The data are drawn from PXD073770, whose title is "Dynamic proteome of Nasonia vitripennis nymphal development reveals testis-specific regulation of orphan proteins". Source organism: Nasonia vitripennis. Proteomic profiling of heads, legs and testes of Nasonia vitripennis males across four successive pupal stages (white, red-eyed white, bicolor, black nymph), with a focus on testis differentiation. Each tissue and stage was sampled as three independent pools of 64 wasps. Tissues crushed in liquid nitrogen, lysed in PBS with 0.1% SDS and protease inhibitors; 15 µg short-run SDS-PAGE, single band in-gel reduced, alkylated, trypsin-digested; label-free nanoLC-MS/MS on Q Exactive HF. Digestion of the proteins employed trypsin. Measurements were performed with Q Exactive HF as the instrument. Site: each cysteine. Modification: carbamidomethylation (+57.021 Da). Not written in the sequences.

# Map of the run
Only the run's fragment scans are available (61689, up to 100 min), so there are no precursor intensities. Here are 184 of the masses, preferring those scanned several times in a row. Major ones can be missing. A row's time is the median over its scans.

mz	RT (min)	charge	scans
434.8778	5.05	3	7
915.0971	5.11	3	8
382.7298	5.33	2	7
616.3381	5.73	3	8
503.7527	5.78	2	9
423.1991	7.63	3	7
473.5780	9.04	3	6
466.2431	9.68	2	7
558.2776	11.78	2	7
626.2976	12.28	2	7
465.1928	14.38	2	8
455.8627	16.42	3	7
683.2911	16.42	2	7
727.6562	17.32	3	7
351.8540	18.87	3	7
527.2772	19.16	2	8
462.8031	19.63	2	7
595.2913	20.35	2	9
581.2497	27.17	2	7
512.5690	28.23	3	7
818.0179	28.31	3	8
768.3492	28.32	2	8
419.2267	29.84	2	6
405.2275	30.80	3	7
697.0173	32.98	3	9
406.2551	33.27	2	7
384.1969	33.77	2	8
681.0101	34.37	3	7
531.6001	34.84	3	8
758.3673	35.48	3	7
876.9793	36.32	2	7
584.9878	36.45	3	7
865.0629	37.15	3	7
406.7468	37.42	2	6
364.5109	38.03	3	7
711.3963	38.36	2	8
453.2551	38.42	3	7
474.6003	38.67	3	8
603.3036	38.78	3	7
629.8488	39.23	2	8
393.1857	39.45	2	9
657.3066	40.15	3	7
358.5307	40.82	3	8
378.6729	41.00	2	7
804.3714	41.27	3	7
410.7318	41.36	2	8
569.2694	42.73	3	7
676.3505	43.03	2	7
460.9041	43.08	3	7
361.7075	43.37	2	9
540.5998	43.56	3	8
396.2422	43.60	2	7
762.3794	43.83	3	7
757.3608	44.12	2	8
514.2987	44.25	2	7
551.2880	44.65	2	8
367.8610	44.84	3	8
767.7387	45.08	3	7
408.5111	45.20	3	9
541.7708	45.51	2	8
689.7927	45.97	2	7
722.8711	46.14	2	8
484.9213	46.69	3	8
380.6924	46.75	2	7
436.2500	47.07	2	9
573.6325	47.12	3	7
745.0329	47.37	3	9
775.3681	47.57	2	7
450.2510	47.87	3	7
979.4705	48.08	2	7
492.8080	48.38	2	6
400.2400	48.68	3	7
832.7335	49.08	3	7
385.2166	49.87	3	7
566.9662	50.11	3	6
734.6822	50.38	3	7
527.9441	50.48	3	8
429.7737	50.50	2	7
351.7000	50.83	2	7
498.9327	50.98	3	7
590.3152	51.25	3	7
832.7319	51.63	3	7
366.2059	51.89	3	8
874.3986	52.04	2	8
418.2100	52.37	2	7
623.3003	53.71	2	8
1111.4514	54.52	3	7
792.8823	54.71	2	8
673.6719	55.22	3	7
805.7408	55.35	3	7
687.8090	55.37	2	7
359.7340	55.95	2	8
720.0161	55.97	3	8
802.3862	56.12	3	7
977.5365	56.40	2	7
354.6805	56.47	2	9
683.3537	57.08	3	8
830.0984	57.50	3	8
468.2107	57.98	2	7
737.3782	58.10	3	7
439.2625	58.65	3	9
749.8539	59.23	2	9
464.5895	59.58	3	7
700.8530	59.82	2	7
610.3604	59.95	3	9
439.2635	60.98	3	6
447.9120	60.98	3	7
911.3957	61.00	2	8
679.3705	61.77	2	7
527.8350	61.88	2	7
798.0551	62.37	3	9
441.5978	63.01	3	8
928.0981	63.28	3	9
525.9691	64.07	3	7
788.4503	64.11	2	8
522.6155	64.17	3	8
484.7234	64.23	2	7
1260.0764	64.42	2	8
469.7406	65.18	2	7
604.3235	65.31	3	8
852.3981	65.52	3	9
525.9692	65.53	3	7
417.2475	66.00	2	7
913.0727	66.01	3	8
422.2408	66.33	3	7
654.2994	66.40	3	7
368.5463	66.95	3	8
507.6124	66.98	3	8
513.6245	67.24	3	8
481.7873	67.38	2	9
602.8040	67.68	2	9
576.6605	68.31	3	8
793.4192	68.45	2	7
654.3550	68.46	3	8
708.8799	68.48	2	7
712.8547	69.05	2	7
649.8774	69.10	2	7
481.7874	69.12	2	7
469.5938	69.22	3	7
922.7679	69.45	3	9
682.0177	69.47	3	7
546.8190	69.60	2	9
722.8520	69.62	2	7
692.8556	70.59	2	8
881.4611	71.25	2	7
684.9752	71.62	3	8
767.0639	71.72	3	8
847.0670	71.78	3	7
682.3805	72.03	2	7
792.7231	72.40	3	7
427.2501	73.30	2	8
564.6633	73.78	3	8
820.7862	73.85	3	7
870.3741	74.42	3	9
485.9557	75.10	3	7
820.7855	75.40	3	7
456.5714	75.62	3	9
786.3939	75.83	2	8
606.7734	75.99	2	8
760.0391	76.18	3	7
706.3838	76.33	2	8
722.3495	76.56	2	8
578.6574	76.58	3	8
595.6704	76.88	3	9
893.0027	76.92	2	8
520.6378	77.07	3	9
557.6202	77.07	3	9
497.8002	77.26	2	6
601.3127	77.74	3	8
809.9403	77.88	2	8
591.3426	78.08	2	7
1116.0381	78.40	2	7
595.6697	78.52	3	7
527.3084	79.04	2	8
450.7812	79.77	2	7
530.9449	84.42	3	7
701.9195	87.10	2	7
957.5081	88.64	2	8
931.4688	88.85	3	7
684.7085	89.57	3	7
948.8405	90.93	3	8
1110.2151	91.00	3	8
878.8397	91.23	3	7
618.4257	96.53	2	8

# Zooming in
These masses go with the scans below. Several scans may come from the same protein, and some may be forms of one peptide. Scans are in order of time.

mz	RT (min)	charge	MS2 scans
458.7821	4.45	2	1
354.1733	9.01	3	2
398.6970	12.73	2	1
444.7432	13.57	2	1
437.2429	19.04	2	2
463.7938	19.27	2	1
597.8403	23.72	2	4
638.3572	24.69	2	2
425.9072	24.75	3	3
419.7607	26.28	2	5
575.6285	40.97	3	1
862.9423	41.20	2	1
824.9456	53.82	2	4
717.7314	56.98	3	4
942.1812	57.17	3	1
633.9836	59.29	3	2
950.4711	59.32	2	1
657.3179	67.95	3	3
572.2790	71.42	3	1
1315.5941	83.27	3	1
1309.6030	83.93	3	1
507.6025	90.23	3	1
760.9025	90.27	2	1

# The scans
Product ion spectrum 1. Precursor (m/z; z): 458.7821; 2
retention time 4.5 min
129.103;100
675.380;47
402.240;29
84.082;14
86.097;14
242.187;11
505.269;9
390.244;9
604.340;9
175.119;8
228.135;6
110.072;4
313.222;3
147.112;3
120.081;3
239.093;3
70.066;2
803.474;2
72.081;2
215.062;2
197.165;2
Interpreted peaks: y_1 at 175.119; y_3 at 390.244; y_4 at 505.269; y_5 at 604.340; y_6 at 675.380; y_7 at 803.474; y_7++ at 402.240; b_2 at 242.187; b_3 at 313.222; imm(V) at 72.081; imm(K-NH3) at 84.082; imm(L/I) at 86.097
Assignment: IKAVDSKR
Confidence: 99%

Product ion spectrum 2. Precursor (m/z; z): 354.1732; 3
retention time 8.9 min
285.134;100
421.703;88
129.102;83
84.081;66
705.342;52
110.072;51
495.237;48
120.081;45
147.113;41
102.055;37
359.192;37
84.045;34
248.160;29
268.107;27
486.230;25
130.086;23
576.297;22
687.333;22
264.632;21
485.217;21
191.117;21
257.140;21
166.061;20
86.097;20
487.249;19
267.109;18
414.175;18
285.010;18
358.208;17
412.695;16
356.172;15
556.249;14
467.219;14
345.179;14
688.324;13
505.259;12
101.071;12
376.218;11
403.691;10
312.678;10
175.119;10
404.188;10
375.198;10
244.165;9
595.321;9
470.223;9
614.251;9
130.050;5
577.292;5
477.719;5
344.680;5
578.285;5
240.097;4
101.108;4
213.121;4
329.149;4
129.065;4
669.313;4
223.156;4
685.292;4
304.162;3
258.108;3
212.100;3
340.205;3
Interpreted peaks: y_1 at 147.113; y_2 at 248.160; y_3 at 376.218; y_4 at 505.259; y_5 at 576.297; y_6 at 705.342; y_7++ at 421.703; y_8++ at 495.237; b_3 at 356.172; b_4 at 485.217; b_5 at 556.249; b_6 at 685.292; y_1-H2O at 129.102; y_1-NH3 at 130.086; y_3-H2O at 358.208; y_3-NH3 at 359.192; y_4-H2O at 487.249; y_6-H2O at 687.333; y_6-NH3 at 688.324; y_7-H2O++ at 412.695; y_8-H2O++ at 486.230; a_2 at 191.117; int(EQ-H2O) at 240.097; int(FH-CO) at 257.140; int(EQ) at 258.108; int(HE) at 267.109; int(FH) at 285.134; int(FHE) at 414.175; imm(E-H2O) at 84.045; imm(K-NH3) at 84.081; imm(Q) at 101.071; imm(K) at 101.108; imm(E) at 102.055; imm(H) at 110.072; imm(F) at 120.081
Assignment: AFHEAEQTK
Confidence: 99%

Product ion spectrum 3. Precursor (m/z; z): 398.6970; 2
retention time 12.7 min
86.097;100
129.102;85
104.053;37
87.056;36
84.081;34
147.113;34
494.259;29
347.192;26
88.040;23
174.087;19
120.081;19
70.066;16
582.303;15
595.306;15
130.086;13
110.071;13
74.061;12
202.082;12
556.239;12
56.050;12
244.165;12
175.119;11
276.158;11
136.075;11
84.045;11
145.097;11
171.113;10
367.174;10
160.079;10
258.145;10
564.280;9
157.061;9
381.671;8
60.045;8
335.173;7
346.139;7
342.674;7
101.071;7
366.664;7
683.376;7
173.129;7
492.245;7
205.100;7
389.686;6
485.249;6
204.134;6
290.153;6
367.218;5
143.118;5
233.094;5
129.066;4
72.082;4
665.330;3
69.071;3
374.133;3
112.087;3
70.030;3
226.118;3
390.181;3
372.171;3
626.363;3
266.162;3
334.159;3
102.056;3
Interpreted peaks: y_1 at 147.113; y_2 at 276.158; y_3 at 347.192; y_4 at 494.259; y_5 at 595.306; b_2 at 202.082; y_1-H2O at 129.102; y_1-NH3 at 130.086; y_2-H2O at 258.145; a_1 at 87.056; a_2 at 174.087; precursor-H2O++ at 389.686; precursor-NH3++ at 390.181; imm(S) at 60.045; imm(T) at 74.061; imm(E-H2O) at 84.045; imm(K-NH3) at 84.081; imm(E) at 102.056; imm(F) at 120.081
Assignment: NSTFAEK
Confidence: 99%

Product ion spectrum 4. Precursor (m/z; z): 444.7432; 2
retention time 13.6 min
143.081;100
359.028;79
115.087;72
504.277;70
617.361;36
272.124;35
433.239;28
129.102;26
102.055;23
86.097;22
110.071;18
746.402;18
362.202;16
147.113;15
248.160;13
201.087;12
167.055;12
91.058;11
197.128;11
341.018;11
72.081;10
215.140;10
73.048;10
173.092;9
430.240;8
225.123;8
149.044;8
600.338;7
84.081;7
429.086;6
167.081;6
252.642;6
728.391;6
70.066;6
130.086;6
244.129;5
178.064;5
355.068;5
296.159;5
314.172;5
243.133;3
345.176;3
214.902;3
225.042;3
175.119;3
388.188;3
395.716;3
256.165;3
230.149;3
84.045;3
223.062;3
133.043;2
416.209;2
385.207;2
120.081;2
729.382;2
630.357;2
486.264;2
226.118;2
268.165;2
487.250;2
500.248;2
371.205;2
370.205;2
Interpreted peaks: y_1 at 147.113; y_2 at 248.160; y_3 at 362.202; y_4 at 433.239; y_5 at 504.277; y_5++ at 252.642; y_6 at 617.361; y_7 at 746.402; b_2 at 143.081; b_3 at 272.124; b_4 at 385.207; y_1-H2O at 129.102; y_1-NH3 at 130.086; y_2-H2O at 230.149; y_3-NH3 at 345.176; y_4-NH3 at 416.209; y_5-H2O at 486.264; y_5-NH3 at 487.250; y_6-NH3 at 600.338; y_7-H2O at 728.391; y_7-NH3 at 729.382; a_2 at 115.087; a_3 at 244.129; int(AE-CO) at 173.092; int(AE) at 201.087; int(EL-CO) at 215.140; int(EL-H2O) at 225.123; int(EL) at 243.133; int(LAA) at 256.165; int(AEL-H2O) at 296.159; int(AEL) at 314.172; int(LAAN) at 370.205; imm(E-H2O) at 84.045; imm(K-NH3) at 84.081; imm(L/I) at 86.097; imm(E) at 102.055
Assignment: AAELAANTK
Confidence: 99%

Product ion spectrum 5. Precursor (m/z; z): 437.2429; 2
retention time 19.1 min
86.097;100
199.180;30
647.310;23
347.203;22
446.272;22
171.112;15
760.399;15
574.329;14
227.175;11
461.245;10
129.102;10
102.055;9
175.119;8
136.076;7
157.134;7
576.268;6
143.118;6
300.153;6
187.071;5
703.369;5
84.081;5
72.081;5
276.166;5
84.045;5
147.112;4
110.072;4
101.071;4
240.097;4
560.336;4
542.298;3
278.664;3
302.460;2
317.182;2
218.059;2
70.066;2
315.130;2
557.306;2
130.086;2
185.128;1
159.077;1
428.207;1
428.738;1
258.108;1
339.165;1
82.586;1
Interpreted peaks: y_1 at 175.119; y_2 at 276.166; y_3 at 347.203; y_4 at 446.272; y_5 at 574.329; y_6 at 703.369; y_7 at 760.399; b_2 at 171.112; b_3 at 300.153; y_5-NH3 at 557.306; y_5-H2O++ at 278.664; a_2 at 143.118; int(GE-CO) at 159.077; int(GE) at 187.071; int(EQ-H2O) at 240.097; int(EQ) at 258.108; int(GEQ) at 315.130; imm(V) at 72.081; imm(E-H2O) at 84.045; imm(L/I) at 86.097; imm(Q) at 101.071; imm(E) at 102.055
Assignment: LGEQVATR
Confidence: 99%

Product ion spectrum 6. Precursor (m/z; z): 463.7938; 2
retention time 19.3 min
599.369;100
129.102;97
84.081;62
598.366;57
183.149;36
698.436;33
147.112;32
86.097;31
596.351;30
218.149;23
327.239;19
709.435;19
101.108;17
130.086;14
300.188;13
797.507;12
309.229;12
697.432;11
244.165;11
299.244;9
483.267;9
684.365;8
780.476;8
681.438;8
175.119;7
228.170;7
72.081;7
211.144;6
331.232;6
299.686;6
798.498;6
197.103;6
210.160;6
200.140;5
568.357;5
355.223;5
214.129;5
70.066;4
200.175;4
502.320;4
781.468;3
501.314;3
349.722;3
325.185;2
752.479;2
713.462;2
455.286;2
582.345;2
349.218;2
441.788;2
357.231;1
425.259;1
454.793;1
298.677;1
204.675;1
Interpreted peaks: y_1 at 147.112; y_2 at 218.149; y_3 at 331.232; y_7 at 713.462; y_7++ at 357.231; b_2 at 214.129; b_5 at 483.267; b_6 at 596.351; b_6++ at 298.677; b_7 at 709.435; b_7++ at 355.223; b_8 at 780.476; y_1-H2O at 129.102; y_1-NH3 at 130.086; y_2-H2O at 200.140; y_6-NH3++ at 300.188; b_2-NH3 at 197.103; a_6 at 568.357; a_7 at 681.438; a_8 at 752.479; imm(P) at 70.066; imm(K-NH3) at 84.081; imm(L/I) at 86.097; imm(K) at 101.108
Assignment: GRPTAILAK
Confidence: 99%
Further peaks fit a co-eluting peptide: KVVPGAVVR (2+), giving y_1 at 175.119; b_2 at 228.170; b_3 at 327.239; y_5 at 501.314; y_6 at 598.366; y_7 at 697.432

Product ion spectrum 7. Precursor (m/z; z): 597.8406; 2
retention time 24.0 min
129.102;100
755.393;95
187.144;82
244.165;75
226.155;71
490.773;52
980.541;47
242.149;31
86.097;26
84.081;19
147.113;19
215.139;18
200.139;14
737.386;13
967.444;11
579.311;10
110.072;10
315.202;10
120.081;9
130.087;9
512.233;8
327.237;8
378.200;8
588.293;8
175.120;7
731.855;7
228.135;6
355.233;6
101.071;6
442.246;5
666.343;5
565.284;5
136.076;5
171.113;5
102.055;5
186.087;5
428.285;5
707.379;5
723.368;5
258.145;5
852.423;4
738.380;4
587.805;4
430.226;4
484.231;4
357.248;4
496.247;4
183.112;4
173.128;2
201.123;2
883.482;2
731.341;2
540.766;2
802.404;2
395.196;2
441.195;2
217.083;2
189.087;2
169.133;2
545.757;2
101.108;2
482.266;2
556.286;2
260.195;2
Interpreted peaks: y_1 at 147.113; y_2 at 244.165; y_3 at 315.202; y_4 at 430.226; y_7 at 755.393; y_7++ at 378.200; y_8 at 883.482; y_8++ at 442.246; y_9 at 980.541; y_9++ at 490.773; b_2 at 215.139; y_1-H2O at 129.102; y_1-NH3 at 130.087; y_2-H2O at 226.155; y_7-H2O at 737.386; a_2 at 187.144; int(PVED) at 441.195; int(PVEDA) at 512.233; int(PKPVED) at 666.343; imm(K-NH3) at 84.081; imm(L/I) at 86.097; imm(K) at 101.108; imm(E) at 102.055
Assignment: TIPKPVEDAPK
Confidence: 99%

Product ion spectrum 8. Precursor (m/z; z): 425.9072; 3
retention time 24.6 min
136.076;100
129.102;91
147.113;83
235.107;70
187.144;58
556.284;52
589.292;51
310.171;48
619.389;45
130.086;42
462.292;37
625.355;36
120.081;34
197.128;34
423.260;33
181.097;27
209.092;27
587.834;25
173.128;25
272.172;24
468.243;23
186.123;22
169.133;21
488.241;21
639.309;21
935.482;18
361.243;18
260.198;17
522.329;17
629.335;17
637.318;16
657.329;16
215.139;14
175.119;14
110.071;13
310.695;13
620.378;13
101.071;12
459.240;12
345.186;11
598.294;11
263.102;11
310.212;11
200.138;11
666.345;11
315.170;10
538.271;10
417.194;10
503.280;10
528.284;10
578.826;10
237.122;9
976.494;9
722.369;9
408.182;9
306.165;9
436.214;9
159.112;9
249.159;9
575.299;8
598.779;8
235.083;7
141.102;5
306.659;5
Interpreted peaks: y_1 at 147.113; y_2 at 310.171; y_3 at 423.260; y_4 at 522.329; y_5 at 619.389; y_10++ at 587.834; b_3 at 345.186; b_5 at 556.284; b_6 at 657.329; y_1-H2O at 129.102; y_1-NH3 at 130.086; y_10-H2O++ at 578.826; b_5-H2O at 538.271; b_6-H2O at 639.309; a_6 at 629.335; int(PVI) at 310.212; imm(Y) at 136.076
Assignment: TSRPNTPVIYK
Confidence: 99%

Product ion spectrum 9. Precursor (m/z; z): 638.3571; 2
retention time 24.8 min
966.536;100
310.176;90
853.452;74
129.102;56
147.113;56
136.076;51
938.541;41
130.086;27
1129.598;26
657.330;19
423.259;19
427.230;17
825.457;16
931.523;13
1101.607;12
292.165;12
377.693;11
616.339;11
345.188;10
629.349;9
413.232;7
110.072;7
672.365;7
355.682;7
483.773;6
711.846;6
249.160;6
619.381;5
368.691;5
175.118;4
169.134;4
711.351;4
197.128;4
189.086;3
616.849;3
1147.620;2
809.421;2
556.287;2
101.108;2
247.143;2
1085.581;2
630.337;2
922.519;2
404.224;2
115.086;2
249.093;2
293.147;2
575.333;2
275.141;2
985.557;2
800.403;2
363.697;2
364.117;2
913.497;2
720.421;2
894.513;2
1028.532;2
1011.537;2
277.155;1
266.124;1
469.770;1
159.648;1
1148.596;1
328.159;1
Same neutral mass as scan 8, in a different charge state and at about the same time. The peaks in common include that scan's b_3, b_5, b_6, y_1, y_2, y_3 and y_5.
Interpreted peaks: y_1 at 147.113; y_2 at 310.176; y_3 at 423.259; y_5 at 619.381; y_6 at 720.421; y_8 at 931.523; b_2 at 189.086; b_3 at 345.188; b_5 at 556.287; b_6 at 657.330; b_7++ at 377.693; b_8 at 853.452; b_8++ at 427.230; b_9 at 966.536; b_9++ at 483.773; b_10 at 1129.598; y_1-H2O at 129.102; y_1-NH3 at 130.086; y_2-H2O at 292.165; y_2-NH3 at 293.147; b_3-NH3 at 328.159; b_7-H2O++ at 368.691; a_8 at 825.457; a_9 at 938.541; a_10 at 1101.607; precursor-H2O++ at 629.349; int(PV-CO) at 169.134; int(PV) at 197.128; int(IY-CO) at 249.160; int(IY) at 277.155; imm(K) at 101.108; imm(Y) at 136.076
Assignment: TSRPNTPVIYK
Confidence: 99%

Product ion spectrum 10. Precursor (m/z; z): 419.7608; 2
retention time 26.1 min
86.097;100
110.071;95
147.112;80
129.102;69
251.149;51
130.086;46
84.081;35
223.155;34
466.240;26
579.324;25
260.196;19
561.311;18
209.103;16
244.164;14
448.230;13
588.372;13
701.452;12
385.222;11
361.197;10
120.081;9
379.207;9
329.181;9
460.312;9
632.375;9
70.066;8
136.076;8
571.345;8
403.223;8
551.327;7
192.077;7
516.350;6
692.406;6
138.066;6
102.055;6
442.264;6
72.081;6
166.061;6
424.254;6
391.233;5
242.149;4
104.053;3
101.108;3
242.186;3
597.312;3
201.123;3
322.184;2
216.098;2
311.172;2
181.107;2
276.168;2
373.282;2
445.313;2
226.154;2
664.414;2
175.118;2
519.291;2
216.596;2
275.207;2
Interpreted peaks: y_1 at 147.112; y_2 at 260.196; y_3 at 373.282; y_4 at 460.312; y_5 at 588.372; y_6 at 701.452; b_2 at 251.149; b_3 at 379.207; b_4 at 466.240; b_5 at 579.324; b_6 at 692.406; y_1-H2O at 129.102; y_1-NH3 at 130.086; y_2-H2O at 242.186; y_5-NH3 at 571.345; b_3-H2O at 361.197; b_4-H2O at 448.230; b_5-H2O at 561.311; a_2 at 223.155; a_5 at 551.327; a_6 at 664.414; int(SL) at 201.123; int(QS) at 216.098; int(LQ) at 242.149; int(LQS-H2O) at 311.172; int(LQS) at 329.181; int(LQSL) at 442.264; imm(K-NH3) at 84.081; imm(L/I) at 86.097; imm(K) at 101.108; imm(H) at 110.071
Assignment: HLQSLLK
Confidence: 99%

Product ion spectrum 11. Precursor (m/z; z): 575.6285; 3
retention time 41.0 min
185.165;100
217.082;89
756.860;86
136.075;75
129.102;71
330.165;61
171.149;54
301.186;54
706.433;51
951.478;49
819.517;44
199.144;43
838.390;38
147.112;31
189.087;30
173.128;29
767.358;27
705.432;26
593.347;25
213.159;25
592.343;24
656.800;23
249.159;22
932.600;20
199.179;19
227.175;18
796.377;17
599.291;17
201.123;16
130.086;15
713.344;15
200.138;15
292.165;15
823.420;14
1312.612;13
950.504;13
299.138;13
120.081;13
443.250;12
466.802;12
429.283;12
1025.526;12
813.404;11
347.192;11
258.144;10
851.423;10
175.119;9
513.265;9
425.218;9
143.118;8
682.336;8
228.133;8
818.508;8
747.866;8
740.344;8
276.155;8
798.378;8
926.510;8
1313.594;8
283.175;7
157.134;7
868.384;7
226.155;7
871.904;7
Against scan 3, this peptide measures about 928.48 Da heavier. The peaks in common include that scan's y_1, y_2 and y_3.
Interpreted peaks: y_1 at 147.112; y_2 at 276.155; y_3 at 347.192; y_6 at 682.336; y_7 at 796.377; y_9 at 1025.526; y_9++ at 513.265; y_11++ at 599.291; y_12++ at 656.800; y_13++ at 713.344; y_14++ at 756.860; y_15++ at 813.404; b_2 at 213.159; y_1-H2O at 129.102; y_1-NH3 at 130.086; y_2-H2O at 258.144; y_3-NH3 at 330.165; a_2 at 185.165; imm(F) at 120.081
Assignment: VISLDGDTKNSTFAEK
Confidence: 99%
Further peaks fit a co-eluting peptide: SELLLYKPGK (2+), giving b_2 at 217.082; y_3 at 301.186; y_4 at 429.283; b_4 at 443.250; y_5 at 592.343; y_6 at 705.432; y_7 at 818.508

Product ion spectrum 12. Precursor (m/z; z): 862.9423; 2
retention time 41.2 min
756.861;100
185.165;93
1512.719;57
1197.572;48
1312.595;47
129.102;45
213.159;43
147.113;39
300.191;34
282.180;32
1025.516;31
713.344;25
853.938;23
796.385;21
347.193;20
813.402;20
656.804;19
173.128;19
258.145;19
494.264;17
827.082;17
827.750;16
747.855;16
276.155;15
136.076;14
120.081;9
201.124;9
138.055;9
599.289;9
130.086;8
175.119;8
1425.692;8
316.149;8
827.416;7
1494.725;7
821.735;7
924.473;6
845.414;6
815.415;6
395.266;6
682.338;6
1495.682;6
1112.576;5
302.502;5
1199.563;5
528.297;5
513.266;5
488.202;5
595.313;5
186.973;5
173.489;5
The same neutral mass as scan 11, in a different charge state and at about the same time. The peaks in common include that scan's y_7, y_9, y_9++, y_11++, y_12++, y_13++, y_14++ and y_15++.
Interpreted peaks: y_1 at 147.113; y_2 at 276.155; y_3 at 347.193; y_4 at 494.264; y_5 at 595.313; y_6 at 682.338; y_7 at 796.385; y_8 at 924.473; y_9 at 1025.516; y_9++ at 513.266; y_11 at 1197.572; y_11++ at 599.289; y_12 at 1312.595; y_12++ at 656.804; y_13 at 1425.692; y_13++ at 713.344; y_14 at 1512.719; y_14++ at 756.861; y_15++ at 813.402; b_2 at 213.159; b_3 at 300.191; b_5 at 528.297; y_1-H2O at 129.102; y_1-NH3 at 130.086; y_2-H2O at 258.145; y_14-NH3 at 1495.682; y_14-H2O++ at 747.855; b_3-H2O at 282.180; b_4-H2O at 395.266; a_2 at 185.165; precursor-H2O++ at 853.938; int(IS-CO) at 173.128; int(IS) at 201.124; int(SLD) at 316.149; imm(F) at 120.081
Assignment: VISLDGDTKNSTFAEK
Confidence: 99%

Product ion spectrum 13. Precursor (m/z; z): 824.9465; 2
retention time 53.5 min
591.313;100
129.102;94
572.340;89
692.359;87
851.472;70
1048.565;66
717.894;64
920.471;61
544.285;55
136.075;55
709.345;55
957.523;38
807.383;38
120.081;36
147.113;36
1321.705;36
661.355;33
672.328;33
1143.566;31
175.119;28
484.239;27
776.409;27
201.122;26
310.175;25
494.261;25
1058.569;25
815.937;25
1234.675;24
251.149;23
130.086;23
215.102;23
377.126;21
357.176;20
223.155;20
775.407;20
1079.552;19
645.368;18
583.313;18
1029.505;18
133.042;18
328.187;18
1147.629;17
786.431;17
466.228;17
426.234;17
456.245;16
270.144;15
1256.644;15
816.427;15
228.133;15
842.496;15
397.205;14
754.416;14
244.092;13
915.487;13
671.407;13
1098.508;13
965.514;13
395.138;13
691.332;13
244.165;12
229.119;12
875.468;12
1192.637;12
Interpreted peaks: y_1 at 147.113; y_2 at 310.175; y_3 at 397.205; y_4 at 494.261; y_5 at 591.313; y_6 at 692.359; y_7 at 807.383; y_8 at 920.471; y_9 at 1048.565; y_10 at 1147.629; y_11 at 1234.675; y_12 at 1321.705; y_12++ at 661.355; y_13++ at 717.894; y_14++ at 775.407; b_2 at 215.102; b_3 at 328.187; b_8 at 842.496; b_9 at 957.523; b_10 at 1058.569; y_1-H2O at 129.102; y_1-NH3 at 130.086; b_5-H2O at 484.239; b_6-H2O at 583.313; precursor-H2O++ at 815.937; precursor-NH3++ at 816.427; int(IS) at 201.122; int(DI) at 229.119; imm(Y) at 136.075
Assignment: VDISSVKLDTPPSYK
Confidence: 99%

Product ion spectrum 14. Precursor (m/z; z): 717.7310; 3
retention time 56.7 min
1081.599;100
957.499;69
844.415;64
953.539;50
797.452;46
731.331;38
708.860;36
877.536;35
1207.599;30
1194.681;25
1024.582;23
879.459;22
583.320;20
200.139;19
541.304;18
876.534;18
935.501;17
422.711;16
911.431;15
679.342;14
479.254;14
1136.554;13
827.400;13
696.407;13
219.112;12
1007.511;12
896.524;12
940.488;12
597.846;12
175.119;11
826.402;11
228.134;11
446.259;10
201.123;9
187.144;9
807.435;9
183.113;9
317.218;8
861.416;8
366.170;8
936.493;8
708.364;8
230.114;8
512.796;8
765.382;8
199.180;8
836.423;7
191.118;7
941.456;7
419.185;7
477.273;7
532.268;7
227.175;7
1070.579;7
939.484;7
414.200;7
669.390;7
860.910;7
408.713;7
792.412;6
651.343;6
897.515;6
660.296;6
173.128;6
Interpreted peaks: y_3 at 317.218; y_4 at 446.259; y_5 at 583.320; y_6 at 696.407; y_7 at 797.452; y_8 at 896.524; y_9 at 953.539; y_9++ at 477.273; y_10 at 1024.582; y_10++ at 512.796; y_11 at 1081.599; y_11++ at 541.304; y_12 at 1194.681; y_12++ at 597.846; b_6 at 660.296; b_7 at 731.331; b_7++ at 366.170; b_8 at 844.415; b_8++ at 422.711; b_9 at 957.499; b_9++ at 479.254; b_10 at 1070.579; b_8-H2O at 826.402; b_8-NH3++ at 414.200; b_9-H2O at 939.484; int(VT-CO) at 173.128; int(VT-H2O) at 183.113; int(LL-CO) at 199.180; int(VT) at 201.123; int(LL) at 227.175; int(AGV) at 228.134
Assignment: SSNKDQALLIGAGVTLHEAVK
Confidence: 99%

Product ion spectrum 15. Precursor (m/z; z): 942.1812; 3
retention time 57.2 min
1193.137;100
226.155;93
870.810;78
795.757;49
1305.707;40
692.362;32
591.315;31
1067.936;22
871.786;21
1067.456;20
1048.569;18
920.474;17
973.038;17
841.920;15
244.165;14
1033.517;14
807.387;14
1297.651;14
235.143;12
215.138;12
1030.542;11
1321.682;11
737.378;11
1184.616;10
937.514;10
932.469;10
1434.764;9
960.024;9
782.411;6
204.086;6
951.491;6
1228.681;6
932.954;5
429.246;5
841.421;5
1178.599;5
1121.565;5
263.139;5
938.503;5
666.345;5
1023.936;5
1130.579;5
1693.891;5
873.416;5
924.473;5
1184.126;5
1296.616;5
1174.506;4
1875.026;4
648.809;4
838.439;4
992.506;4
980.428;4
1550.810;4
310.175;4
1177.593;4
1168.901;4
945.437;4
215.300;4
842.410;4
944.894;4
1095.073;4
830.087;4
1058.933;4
Compared with scan 13, this peptide measures about 1175.64 Da heavier. Shared peaks include that scan's y_2, y_5, y_6, y_7, y_8 and y_12. Shifted by that mass, divided by the ion's charge: that scan's y_13++ to 1305.707 (y_24++ here).
Interpreted peaks: y_2 at 310.175; y_5 at 591.315; y_6 at 692.362; y_7 at 807.387; y_8 at 920.474; y_12 at 1321.682; y_13 at 1434.764; y_17++ at 937.514; y_18++ at 973.038; y_19++ at 1030.542; y_20++ at 1095.073; y_22++ at 1193.137; y_24++ at 1305.707; y_24+++ at 870.810; b_2 at 215.138; b_10 at 1048.569; y_22-H2O++ at 1184.126; y_22-NH3++ at 1184.616; int(PKPVED) at 666.345
Assignment: TIPKPVEDAPKVDISSVKLDTPPSYK
Confidence: 99%

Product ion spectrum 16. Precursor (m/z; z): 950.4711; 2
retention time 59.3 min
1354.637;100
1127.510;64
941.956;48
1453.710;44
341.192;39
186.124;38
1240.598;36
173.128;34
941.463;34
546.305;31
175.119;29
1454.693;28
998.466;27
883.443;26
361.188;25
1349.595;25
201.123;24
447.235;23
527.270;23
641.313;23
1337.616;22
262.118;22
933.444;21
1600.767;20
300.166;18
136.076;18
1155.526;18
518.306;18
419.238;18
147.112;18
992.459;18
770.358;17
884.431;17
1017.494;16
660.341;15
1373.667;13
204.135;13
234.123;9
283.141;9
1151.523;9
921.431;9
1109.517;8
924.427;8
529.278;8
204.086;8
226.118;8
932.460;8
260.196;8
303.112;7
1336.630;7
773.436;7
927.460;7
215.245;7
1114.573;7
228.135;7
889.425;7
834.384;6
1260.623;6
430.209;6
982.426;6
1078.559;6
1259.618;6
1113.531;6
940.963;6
Interpreted peaks: y_1 at 147.112; y_2 at 204.135; y_3 at 341.192; y_4 at 527.270; y_5 at 641.313; y_6 at 770.358; y_7 at 883.443; y_8 at 998.466; y_9 at 1127.510; y_10 at 1240.598; y_11 at 1354.637; y_12 at 1453.710; y_13 at 1600.767; b_2 at 186.124; b_3 at 300.166; b_4 at 447.235; b_5 at 546.305; b_6 at 660.341; b_7 at 773.436; b_9 at 1017.494; b_11 at 1259.618; b_12 at 1373.667; y_11-H2O at 1336.630; y_11-NH3 at 1337.616; b_3-NH3 at 283.141; b_4-NH3 at 430.209; b_5-NH3 at 529.278; a_4 at 419.238; a_5 at 518.306; precursor-H2O++ at 941.463; precursor-NH3++ at 941.956; int(NI) at 228.135; int(NF-CO) at 234.123; int(NF) at 262.118; int(NFV) at 361.188; b_11 isotope at 1260.623
Assignment: GKNFVNIEDLENWHGK
Confidence: 99%

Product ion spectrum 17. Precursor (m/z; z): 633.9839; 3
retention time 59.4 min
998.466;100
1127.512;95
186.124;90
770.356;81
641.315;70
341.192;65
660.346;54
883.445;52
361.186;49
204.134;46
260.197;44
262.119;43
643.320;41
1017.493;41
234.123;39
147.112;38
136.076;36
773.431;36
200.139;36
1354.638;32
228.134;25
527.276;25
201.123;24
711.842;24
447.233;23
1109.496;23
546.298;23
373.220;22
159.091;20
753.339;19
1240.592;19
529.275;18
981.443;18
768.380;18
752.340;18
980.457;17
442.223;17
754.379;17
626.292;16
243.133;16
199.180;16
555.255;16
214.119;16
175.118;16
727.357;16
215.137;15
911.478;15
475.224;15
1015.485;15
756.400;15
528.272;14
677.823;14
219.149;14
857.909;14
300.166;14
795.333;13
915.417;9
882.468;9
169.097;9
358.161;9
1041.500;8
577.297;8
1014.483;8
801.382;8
The same neutral mass as scan 16, at another charge and at about the same time. Shared peaks include that scan's y_4, y_5, y_6, y_7, y_8, y_9, y_10 and y_11.
Interpreted peaks: y_1 at 147.112; y_2 at 204.134; y_3 at 341.192; y_4 at 527.276; y_5 at 641.315; y_6 at 770.356; y_7 at 883.445; y_7++ at 442.223; y_8 at 998.466; y_9 at 1127.512; y_10 at 1240.592; y_11 at 1354.638; y_11++ at 677.823; y_12++ at 727.357; y_14++ at 857.909; b_2 at 186.124; b_3 at 300.166; b_4 at 447.233; b_5 at 546.298; b_6 at 660.346; b_7 at 773.431; b_9 at 1017.493; y_6-H2O at 752.340; y_8-H2O at 980.457; y_8-NH3 at 981.443; y_9-H2O at 1109.496; y_9-H2O++ at 555.255; b_2-NH3 at 169.097; b_5-NH3 at 529.275; b_6-NH3 at 643.320; b_7-NH3 at 756.400; int(NI-CO) at 200.139; int(VN) at 214.119; int(IE-CO) at 215.137; int(NI) at 228.134; int(NF-CO) at 234.123; int(IE) at 243.133; int(NF) at 262.119; int(IED) at 358.161; int(NFV) at 361.186; imm(W) at 159.091
Assignment: GKNFVNIEDLENWHGK
Confidence: 99%

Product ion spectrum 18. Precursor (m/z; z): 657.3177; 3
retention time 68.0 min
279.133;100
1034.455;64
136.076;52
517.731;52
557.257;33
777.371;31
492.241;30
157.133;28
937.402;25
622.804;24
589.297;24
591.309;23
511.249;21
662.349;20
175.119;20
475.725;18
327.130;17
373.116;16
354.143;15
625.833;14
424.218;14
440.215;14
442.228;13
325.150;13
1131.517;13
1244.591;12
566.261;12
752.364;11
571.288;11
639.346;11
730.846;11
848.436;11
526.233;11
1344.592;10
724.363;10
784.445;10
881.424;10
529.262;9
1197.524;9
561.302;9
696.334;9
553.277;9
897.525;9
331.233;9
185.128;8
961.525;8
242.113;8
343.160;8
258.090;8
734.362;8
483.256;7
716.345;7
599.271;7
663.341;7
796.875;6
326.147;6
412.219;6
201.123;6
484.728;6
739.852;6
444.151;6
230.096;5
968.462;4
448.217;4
Interpreted peaks: y_1 at 175.119; y_4 at 492.241; y_5 at 591.309; y_6 at 662.349; y_7 at 777.371; y_8 at 937.402; y_9 at 1034.455; y_9++ at 517.731; y_10 at 1197.524; y_11 at 1344.592; b_2 at 185.128; a_2 at 157.133; int(PGS) at 242.113; int(PGST) at 343.160; int(PCD) at 373.116; int(PGSTV) at 442.228; int(PGSTVF) at 589.297; imm(Y) at 136.076
Assignment: AIPGSTVFYPCDAVSTER
Confidence: 99%

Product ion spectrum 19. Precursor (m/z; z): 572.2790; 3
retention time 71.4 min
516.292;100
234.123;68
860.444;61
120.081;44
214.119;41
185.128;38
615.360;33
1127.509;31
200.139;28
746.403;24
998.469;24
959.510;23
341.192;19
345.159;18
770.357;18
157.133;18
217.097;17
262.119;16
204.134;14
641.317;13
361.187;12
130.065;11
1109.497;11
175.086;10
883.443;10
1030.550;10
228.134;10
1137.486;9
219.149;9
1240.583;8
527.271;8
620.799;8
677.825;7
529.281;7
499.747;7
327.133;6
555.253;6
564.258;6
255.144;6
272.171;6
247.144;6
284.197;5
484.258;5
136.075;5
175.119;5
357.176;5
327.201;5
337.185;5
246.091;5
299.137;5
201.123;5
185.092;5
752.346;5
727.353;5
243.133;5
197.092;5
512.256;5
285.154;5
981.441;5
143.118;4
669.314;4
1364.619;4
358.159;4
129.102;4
Relative to scan 16, the neutral mass is about 185.11 Da lighter. The peaks in common include that scan's y_3, y_4, y_5, y_6, y_7, y_8, y_9 and y_10. Moved by the same mass: scan 16's b_4 to 262.119 (b_2 here), b_5 to 361.187 (b_3 here).
Interpreted peaks: y_2 at 204.134; y_3 at 341.192; y_4 at 527.271; y_5 at 641.317; y_6 at 770.357; y_7 at 883.443; y_8 at 998.469; y_9 at 1127.509; y_9++ at 564.258; y_10 at 1240.583; y_10++ at 620.799; y_11++ at 677.825; y_12++ at 727.353; b_2 at 262.119; b_3 at 361.187; y_1-H2O at 129.102; y_6-H2O at 752.346; y_8-NH3 at 981.441; y_9-H2O at 1109.497; y_9-H2O++ at 555.253; y_11-NH3++ at 669.314; a_2 at 234.123; int(VNI) at 327.201; int(NIE) at 357.176; int(IED) at 358.159; imm(F) at 120.081
Assignment: NFVNIEDLENWHGK
Confidence: 99%

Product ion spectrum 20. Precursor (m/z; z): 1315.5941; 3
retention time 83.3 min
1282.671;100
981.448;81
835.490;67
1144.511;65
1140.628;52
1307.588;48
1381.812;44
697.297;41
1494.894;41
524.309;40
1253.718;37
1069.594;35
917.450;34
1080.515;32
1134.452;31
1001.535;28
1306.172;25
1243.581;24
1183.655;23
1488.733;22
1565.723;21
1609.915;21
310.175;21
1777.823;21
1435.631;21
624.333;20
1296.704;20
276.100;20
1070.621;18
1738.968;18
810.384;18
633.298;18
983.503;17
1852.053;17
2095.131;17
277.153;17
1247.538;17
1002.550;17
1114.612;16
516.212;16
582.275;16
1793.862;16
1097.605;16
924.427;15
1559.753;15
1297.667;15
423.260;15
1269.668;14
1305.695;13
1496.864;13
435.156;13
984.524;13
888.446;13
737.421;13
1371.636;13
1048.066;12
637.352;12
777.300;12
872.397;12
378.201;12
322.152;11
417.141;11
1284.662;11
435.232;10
Interpreted peaks: y_5 at 637.352; y_14 at 1565.723; y_33++ at 1777.823; b_3 at 276.100; y_11-NH3 at 1307.588; y_18-H2O++ at 981.448
Assignment: M(ox)GAISQTNVN(deam)FVGSHCGVSIGEDGPSQMALEDLAMFR picked at isotope +2
Confidence: 15%
Not ruled out: M(ox)GAISQTN(deam)VNFVGSHCGVSIGEDGPSQMALEDLAMFR picked at isotope +2, probability 10%

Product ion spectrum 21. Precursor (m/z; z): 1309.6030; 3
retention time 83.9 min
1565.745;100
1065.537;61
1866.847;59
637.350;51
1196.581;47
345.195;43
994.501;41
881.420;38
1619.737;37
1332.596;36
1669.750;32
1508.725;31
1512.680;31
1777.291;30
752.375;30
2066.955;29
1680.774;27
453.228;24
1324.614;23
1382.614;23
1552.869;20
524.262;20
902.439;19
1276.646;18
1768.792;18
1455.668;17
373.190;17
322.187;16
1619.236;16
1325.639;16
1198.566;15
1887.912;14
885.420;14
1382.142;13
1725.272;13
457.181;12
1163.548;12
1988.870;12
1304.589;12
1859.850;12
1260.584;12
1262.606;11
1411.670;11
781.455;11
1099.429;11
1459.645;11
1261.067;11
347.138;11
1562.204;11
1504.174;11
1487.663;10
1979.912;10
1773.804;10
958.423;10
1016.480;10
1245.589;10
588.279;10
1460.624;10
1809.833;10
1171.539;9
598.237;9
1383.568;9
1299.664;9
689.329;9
Interpreted peaks: y_2 at 322.187; y_3 at 453.228; y_4 at 524.262; y_5 at 637.350; y_6 at 752.375; y_7 at 881.420; y_8 at 994.501; y_9 at 1065.537; y_10 at 1196.581; y_12 at 1411.670; y_13 at 1508.725; y_14 at 1565.745; y_15 at 1680.774; y_16 at 1809.833; y_17 at 1866.847; y_18 at 1979.912; y_19 at 2066.955; y_23++ at 1260.584; y_25++ at 1332.596; y_26++ at 1382.142; y_27++ at 1455.668; y_28++ at 1512.680; y_29++ at 1562.204; y_30++ at 1619.236; y_31++ at 1669.750; y_33++ at 1777.291; b_4 at 373.190; b_6 at 588.279; b_7 at 689.329; b_9 at 902.439; b_10 at 1016.480; b_11 at 1163.548; b_12 at 1262.606; b_18 at 1859.850; y_28-NH3++ at 1504.174; y_32-NH3++ at 1725.272; y_33-NH3++ at 1768.792; b_9-NH3 at 885.420; b_12-NH3 at 1245.589; a_4 at 345.195; int(SQM) at 347.138; y_30++ isotope at 1619.737
Assignment: MGAISQTNVNFVGSHCGVSIGEDGPSQMALEDLAMFR picked at isotope +1
Confidence: 99%

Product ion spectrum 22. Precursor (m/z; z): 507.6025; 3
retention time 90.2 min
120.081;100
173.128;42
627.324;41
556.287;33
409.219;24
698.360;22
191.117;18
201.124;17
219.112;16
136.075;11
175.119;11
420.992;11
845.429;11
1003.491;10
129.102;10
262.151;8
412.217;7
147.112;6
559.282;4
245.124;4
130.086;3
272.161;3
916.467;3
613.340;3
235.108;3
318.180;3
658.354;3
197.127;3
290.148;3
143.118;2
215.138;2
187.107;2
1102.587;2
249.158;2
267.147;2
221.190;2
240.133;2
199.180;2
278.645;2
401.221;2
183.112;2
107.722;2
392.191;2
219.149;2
Interpreted peaks: y_1 at 175.119; y_2 at 262.151; y_3 at 409.219; y_4 at 556.287; y_4++ at 278.645; y_5 at 627.324; y_6 at 698.360; y_7 at 845.429; y_8 at 916.467; y_9 at 1003.491; b_2 at 201.124; b_3 at 272.161; y_2-NH3 at 245.124; y_3-NH3 at 392.191; b_2-H2O at 183.112; b_4-H2O at 401.221; b_7-H2O at 658.354; a_2 at 173.128; int(VS) at 187.107; int(AF-CO) at 191.117; int(AF) at 219.112; int(FS) at 235.108; int(AFA) at 290.148; int(VAF) at 318.180; imm(F) at 120.081
Assignment: TVAFVSAFAAFFSR
Confidence: 99%

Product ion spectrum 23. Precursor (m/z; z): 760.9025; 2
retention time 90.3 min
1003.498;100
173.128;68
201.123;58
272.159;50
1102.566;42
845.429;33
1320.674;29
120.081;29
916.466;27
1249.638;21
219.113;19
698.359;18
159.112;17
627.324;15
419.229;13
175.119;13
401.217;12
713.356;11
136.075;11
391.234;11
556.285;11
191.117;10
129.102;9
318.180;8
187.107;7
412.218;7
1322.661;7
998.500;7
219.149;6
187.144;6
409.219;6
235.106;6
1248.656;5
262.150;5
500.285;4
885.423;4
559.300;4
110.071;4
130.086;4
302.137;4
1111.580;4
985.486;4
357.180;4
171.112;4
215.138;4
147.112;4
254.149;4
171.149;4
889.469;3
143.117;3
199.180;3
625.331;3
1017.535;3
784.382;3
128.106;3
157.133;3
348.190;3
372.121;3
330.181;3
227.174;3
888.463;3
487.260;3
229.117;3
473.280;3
Same neutral mass as scan 22, at another charge and at about the same time. Shared peaks include scan 22's y_2, y_3, y_4, y_5, y_6, y_7, y_8 and y_9.
Interpreted peaks: y_1 at 175.119; y_2 at 262.150; y_3 at 409.219; y_4 at 556.285; y_5 at 627.324; y_6 at 698.359; y_7 at 845.429; y_8 at 916.466; y_9 at 1003.498; y_10 at 1102.566; y_11 at 1249.638; y_12 at 1320.674; b_2 at 201.123; b_3 at 272.159; b_4 at 419.229; y_9-H2O at 985.486; b_3-H2O at 254.149; b_4-H2O at 401.217; b_5-H2O at 500.285; a_2 at 173.128; a_4 at 391.234; int(VA-CO) at 143.117; int(VS-CO) at 159.112; int(VA) at 171.112; int(VS) at 187.107; int(AF-CO) at 191.117; int(AF) at 219.113; int(FS) at 235.106; int(VAF) at 318.180; imm(F) at 120.081
Assignment: TVAFVSAFAAFFSR
Confidence: 99%

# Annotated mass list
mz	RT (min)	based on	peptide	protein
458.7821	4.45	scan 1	IKAVDSKR	transketolase (A0A7M7G1J0)
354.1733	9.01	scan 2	AFHEAEQTK	transketolase (A0A7M7G1J0)
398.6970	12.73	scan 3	NSTFAEK	transketolase (A0A7M7G1J0)
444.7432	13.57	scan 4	AAELAANTK	transketolase (A0A7M7G1J0)
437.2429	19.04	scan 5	LGEQVATR	transketolase (A0A7M7G1J0)
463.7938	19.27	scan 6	GRPTAILAK	transketolase (A0A7M7G1J0)
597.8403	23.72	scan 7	TIPKPVEDAPK	transketolase (A0A7M7G1J0)
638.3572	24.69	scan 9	TSRPNTPVIYK	transketolase (A0A7M7G1J0)
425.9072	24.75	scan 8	TSRPNTPVIYK	transketolase (A0A7M7G1J0)
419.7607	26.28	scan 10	HLQSLLK	transketolase (A0A7M7G1J0)
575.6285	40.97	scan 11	VISLDGDTKNSTFAEK	transketolase (A0A7M7G1J0)
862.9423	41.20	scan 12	VISLDGDTKNSTFAEK	transketolase (A0A7M7G1J0)
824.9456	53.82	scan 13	VDISSVKLDTPPSYK	transketolase (A0A7M7G1J0)
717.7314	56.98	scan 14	SSNKDQALLIGAGVTLHEAVK	transketolase (A0A7M7G1J0)
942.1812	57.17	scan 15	TIPKPVEDAPKVDISSVKLDTPPSYK	transketolase (A0A7M7G1J0)
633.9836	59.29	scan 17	GKNFVNIEDLENWHGK	transketolase (A0A7M7G1J0)
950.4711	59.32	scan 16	GKNFVNIEDLENWHGK	transketolase (A0A7M7G1J0)
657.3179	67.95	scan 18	AIPGSTVFYPCDAVSTER	transketolase (A0A7M7G1J0)
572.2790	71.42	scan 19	NFVNIEDLENWHGK	transketolase (A0A7M7G1J0)
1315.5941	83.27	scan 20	M(ox)GAISQTNVN(deam)FVGSHCGVSIGEDGPSQMALEDLAMFR picked at isotope +2 (only a guess)	transketolase (A0A7M7G1J0), if the peptide is right
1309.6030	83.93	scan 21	MGAISQTNVNFVGSHCGVSIGEDGPSQMALEDLAMFR picked at isotope +1	transketolase (A0A7M7G1J0)
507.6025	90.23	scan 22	TVAFVSAFAAFFSR	transketolase (A0A7M7G1J0)
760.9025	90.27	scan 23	TVAFVSAFAAFFSR	transketolase (A0A7M7G1J0)

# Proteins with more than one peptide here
- Scans 1, 2, 3, 4, 5, 6, 7, 8, 9, 10, 11, 12, 13, 14, 15, 16, 17, 18, 19, 21, 22 and 23: 18 peptides of transketolase (100115215, A0A7M7G1J0). These scans cover residues 227-244, 248-263, 276-282, 290-323, 340-363, 387-400, 407-470, 477-487 and 502-522 of its 627 residues. Scan 20 may belong here too.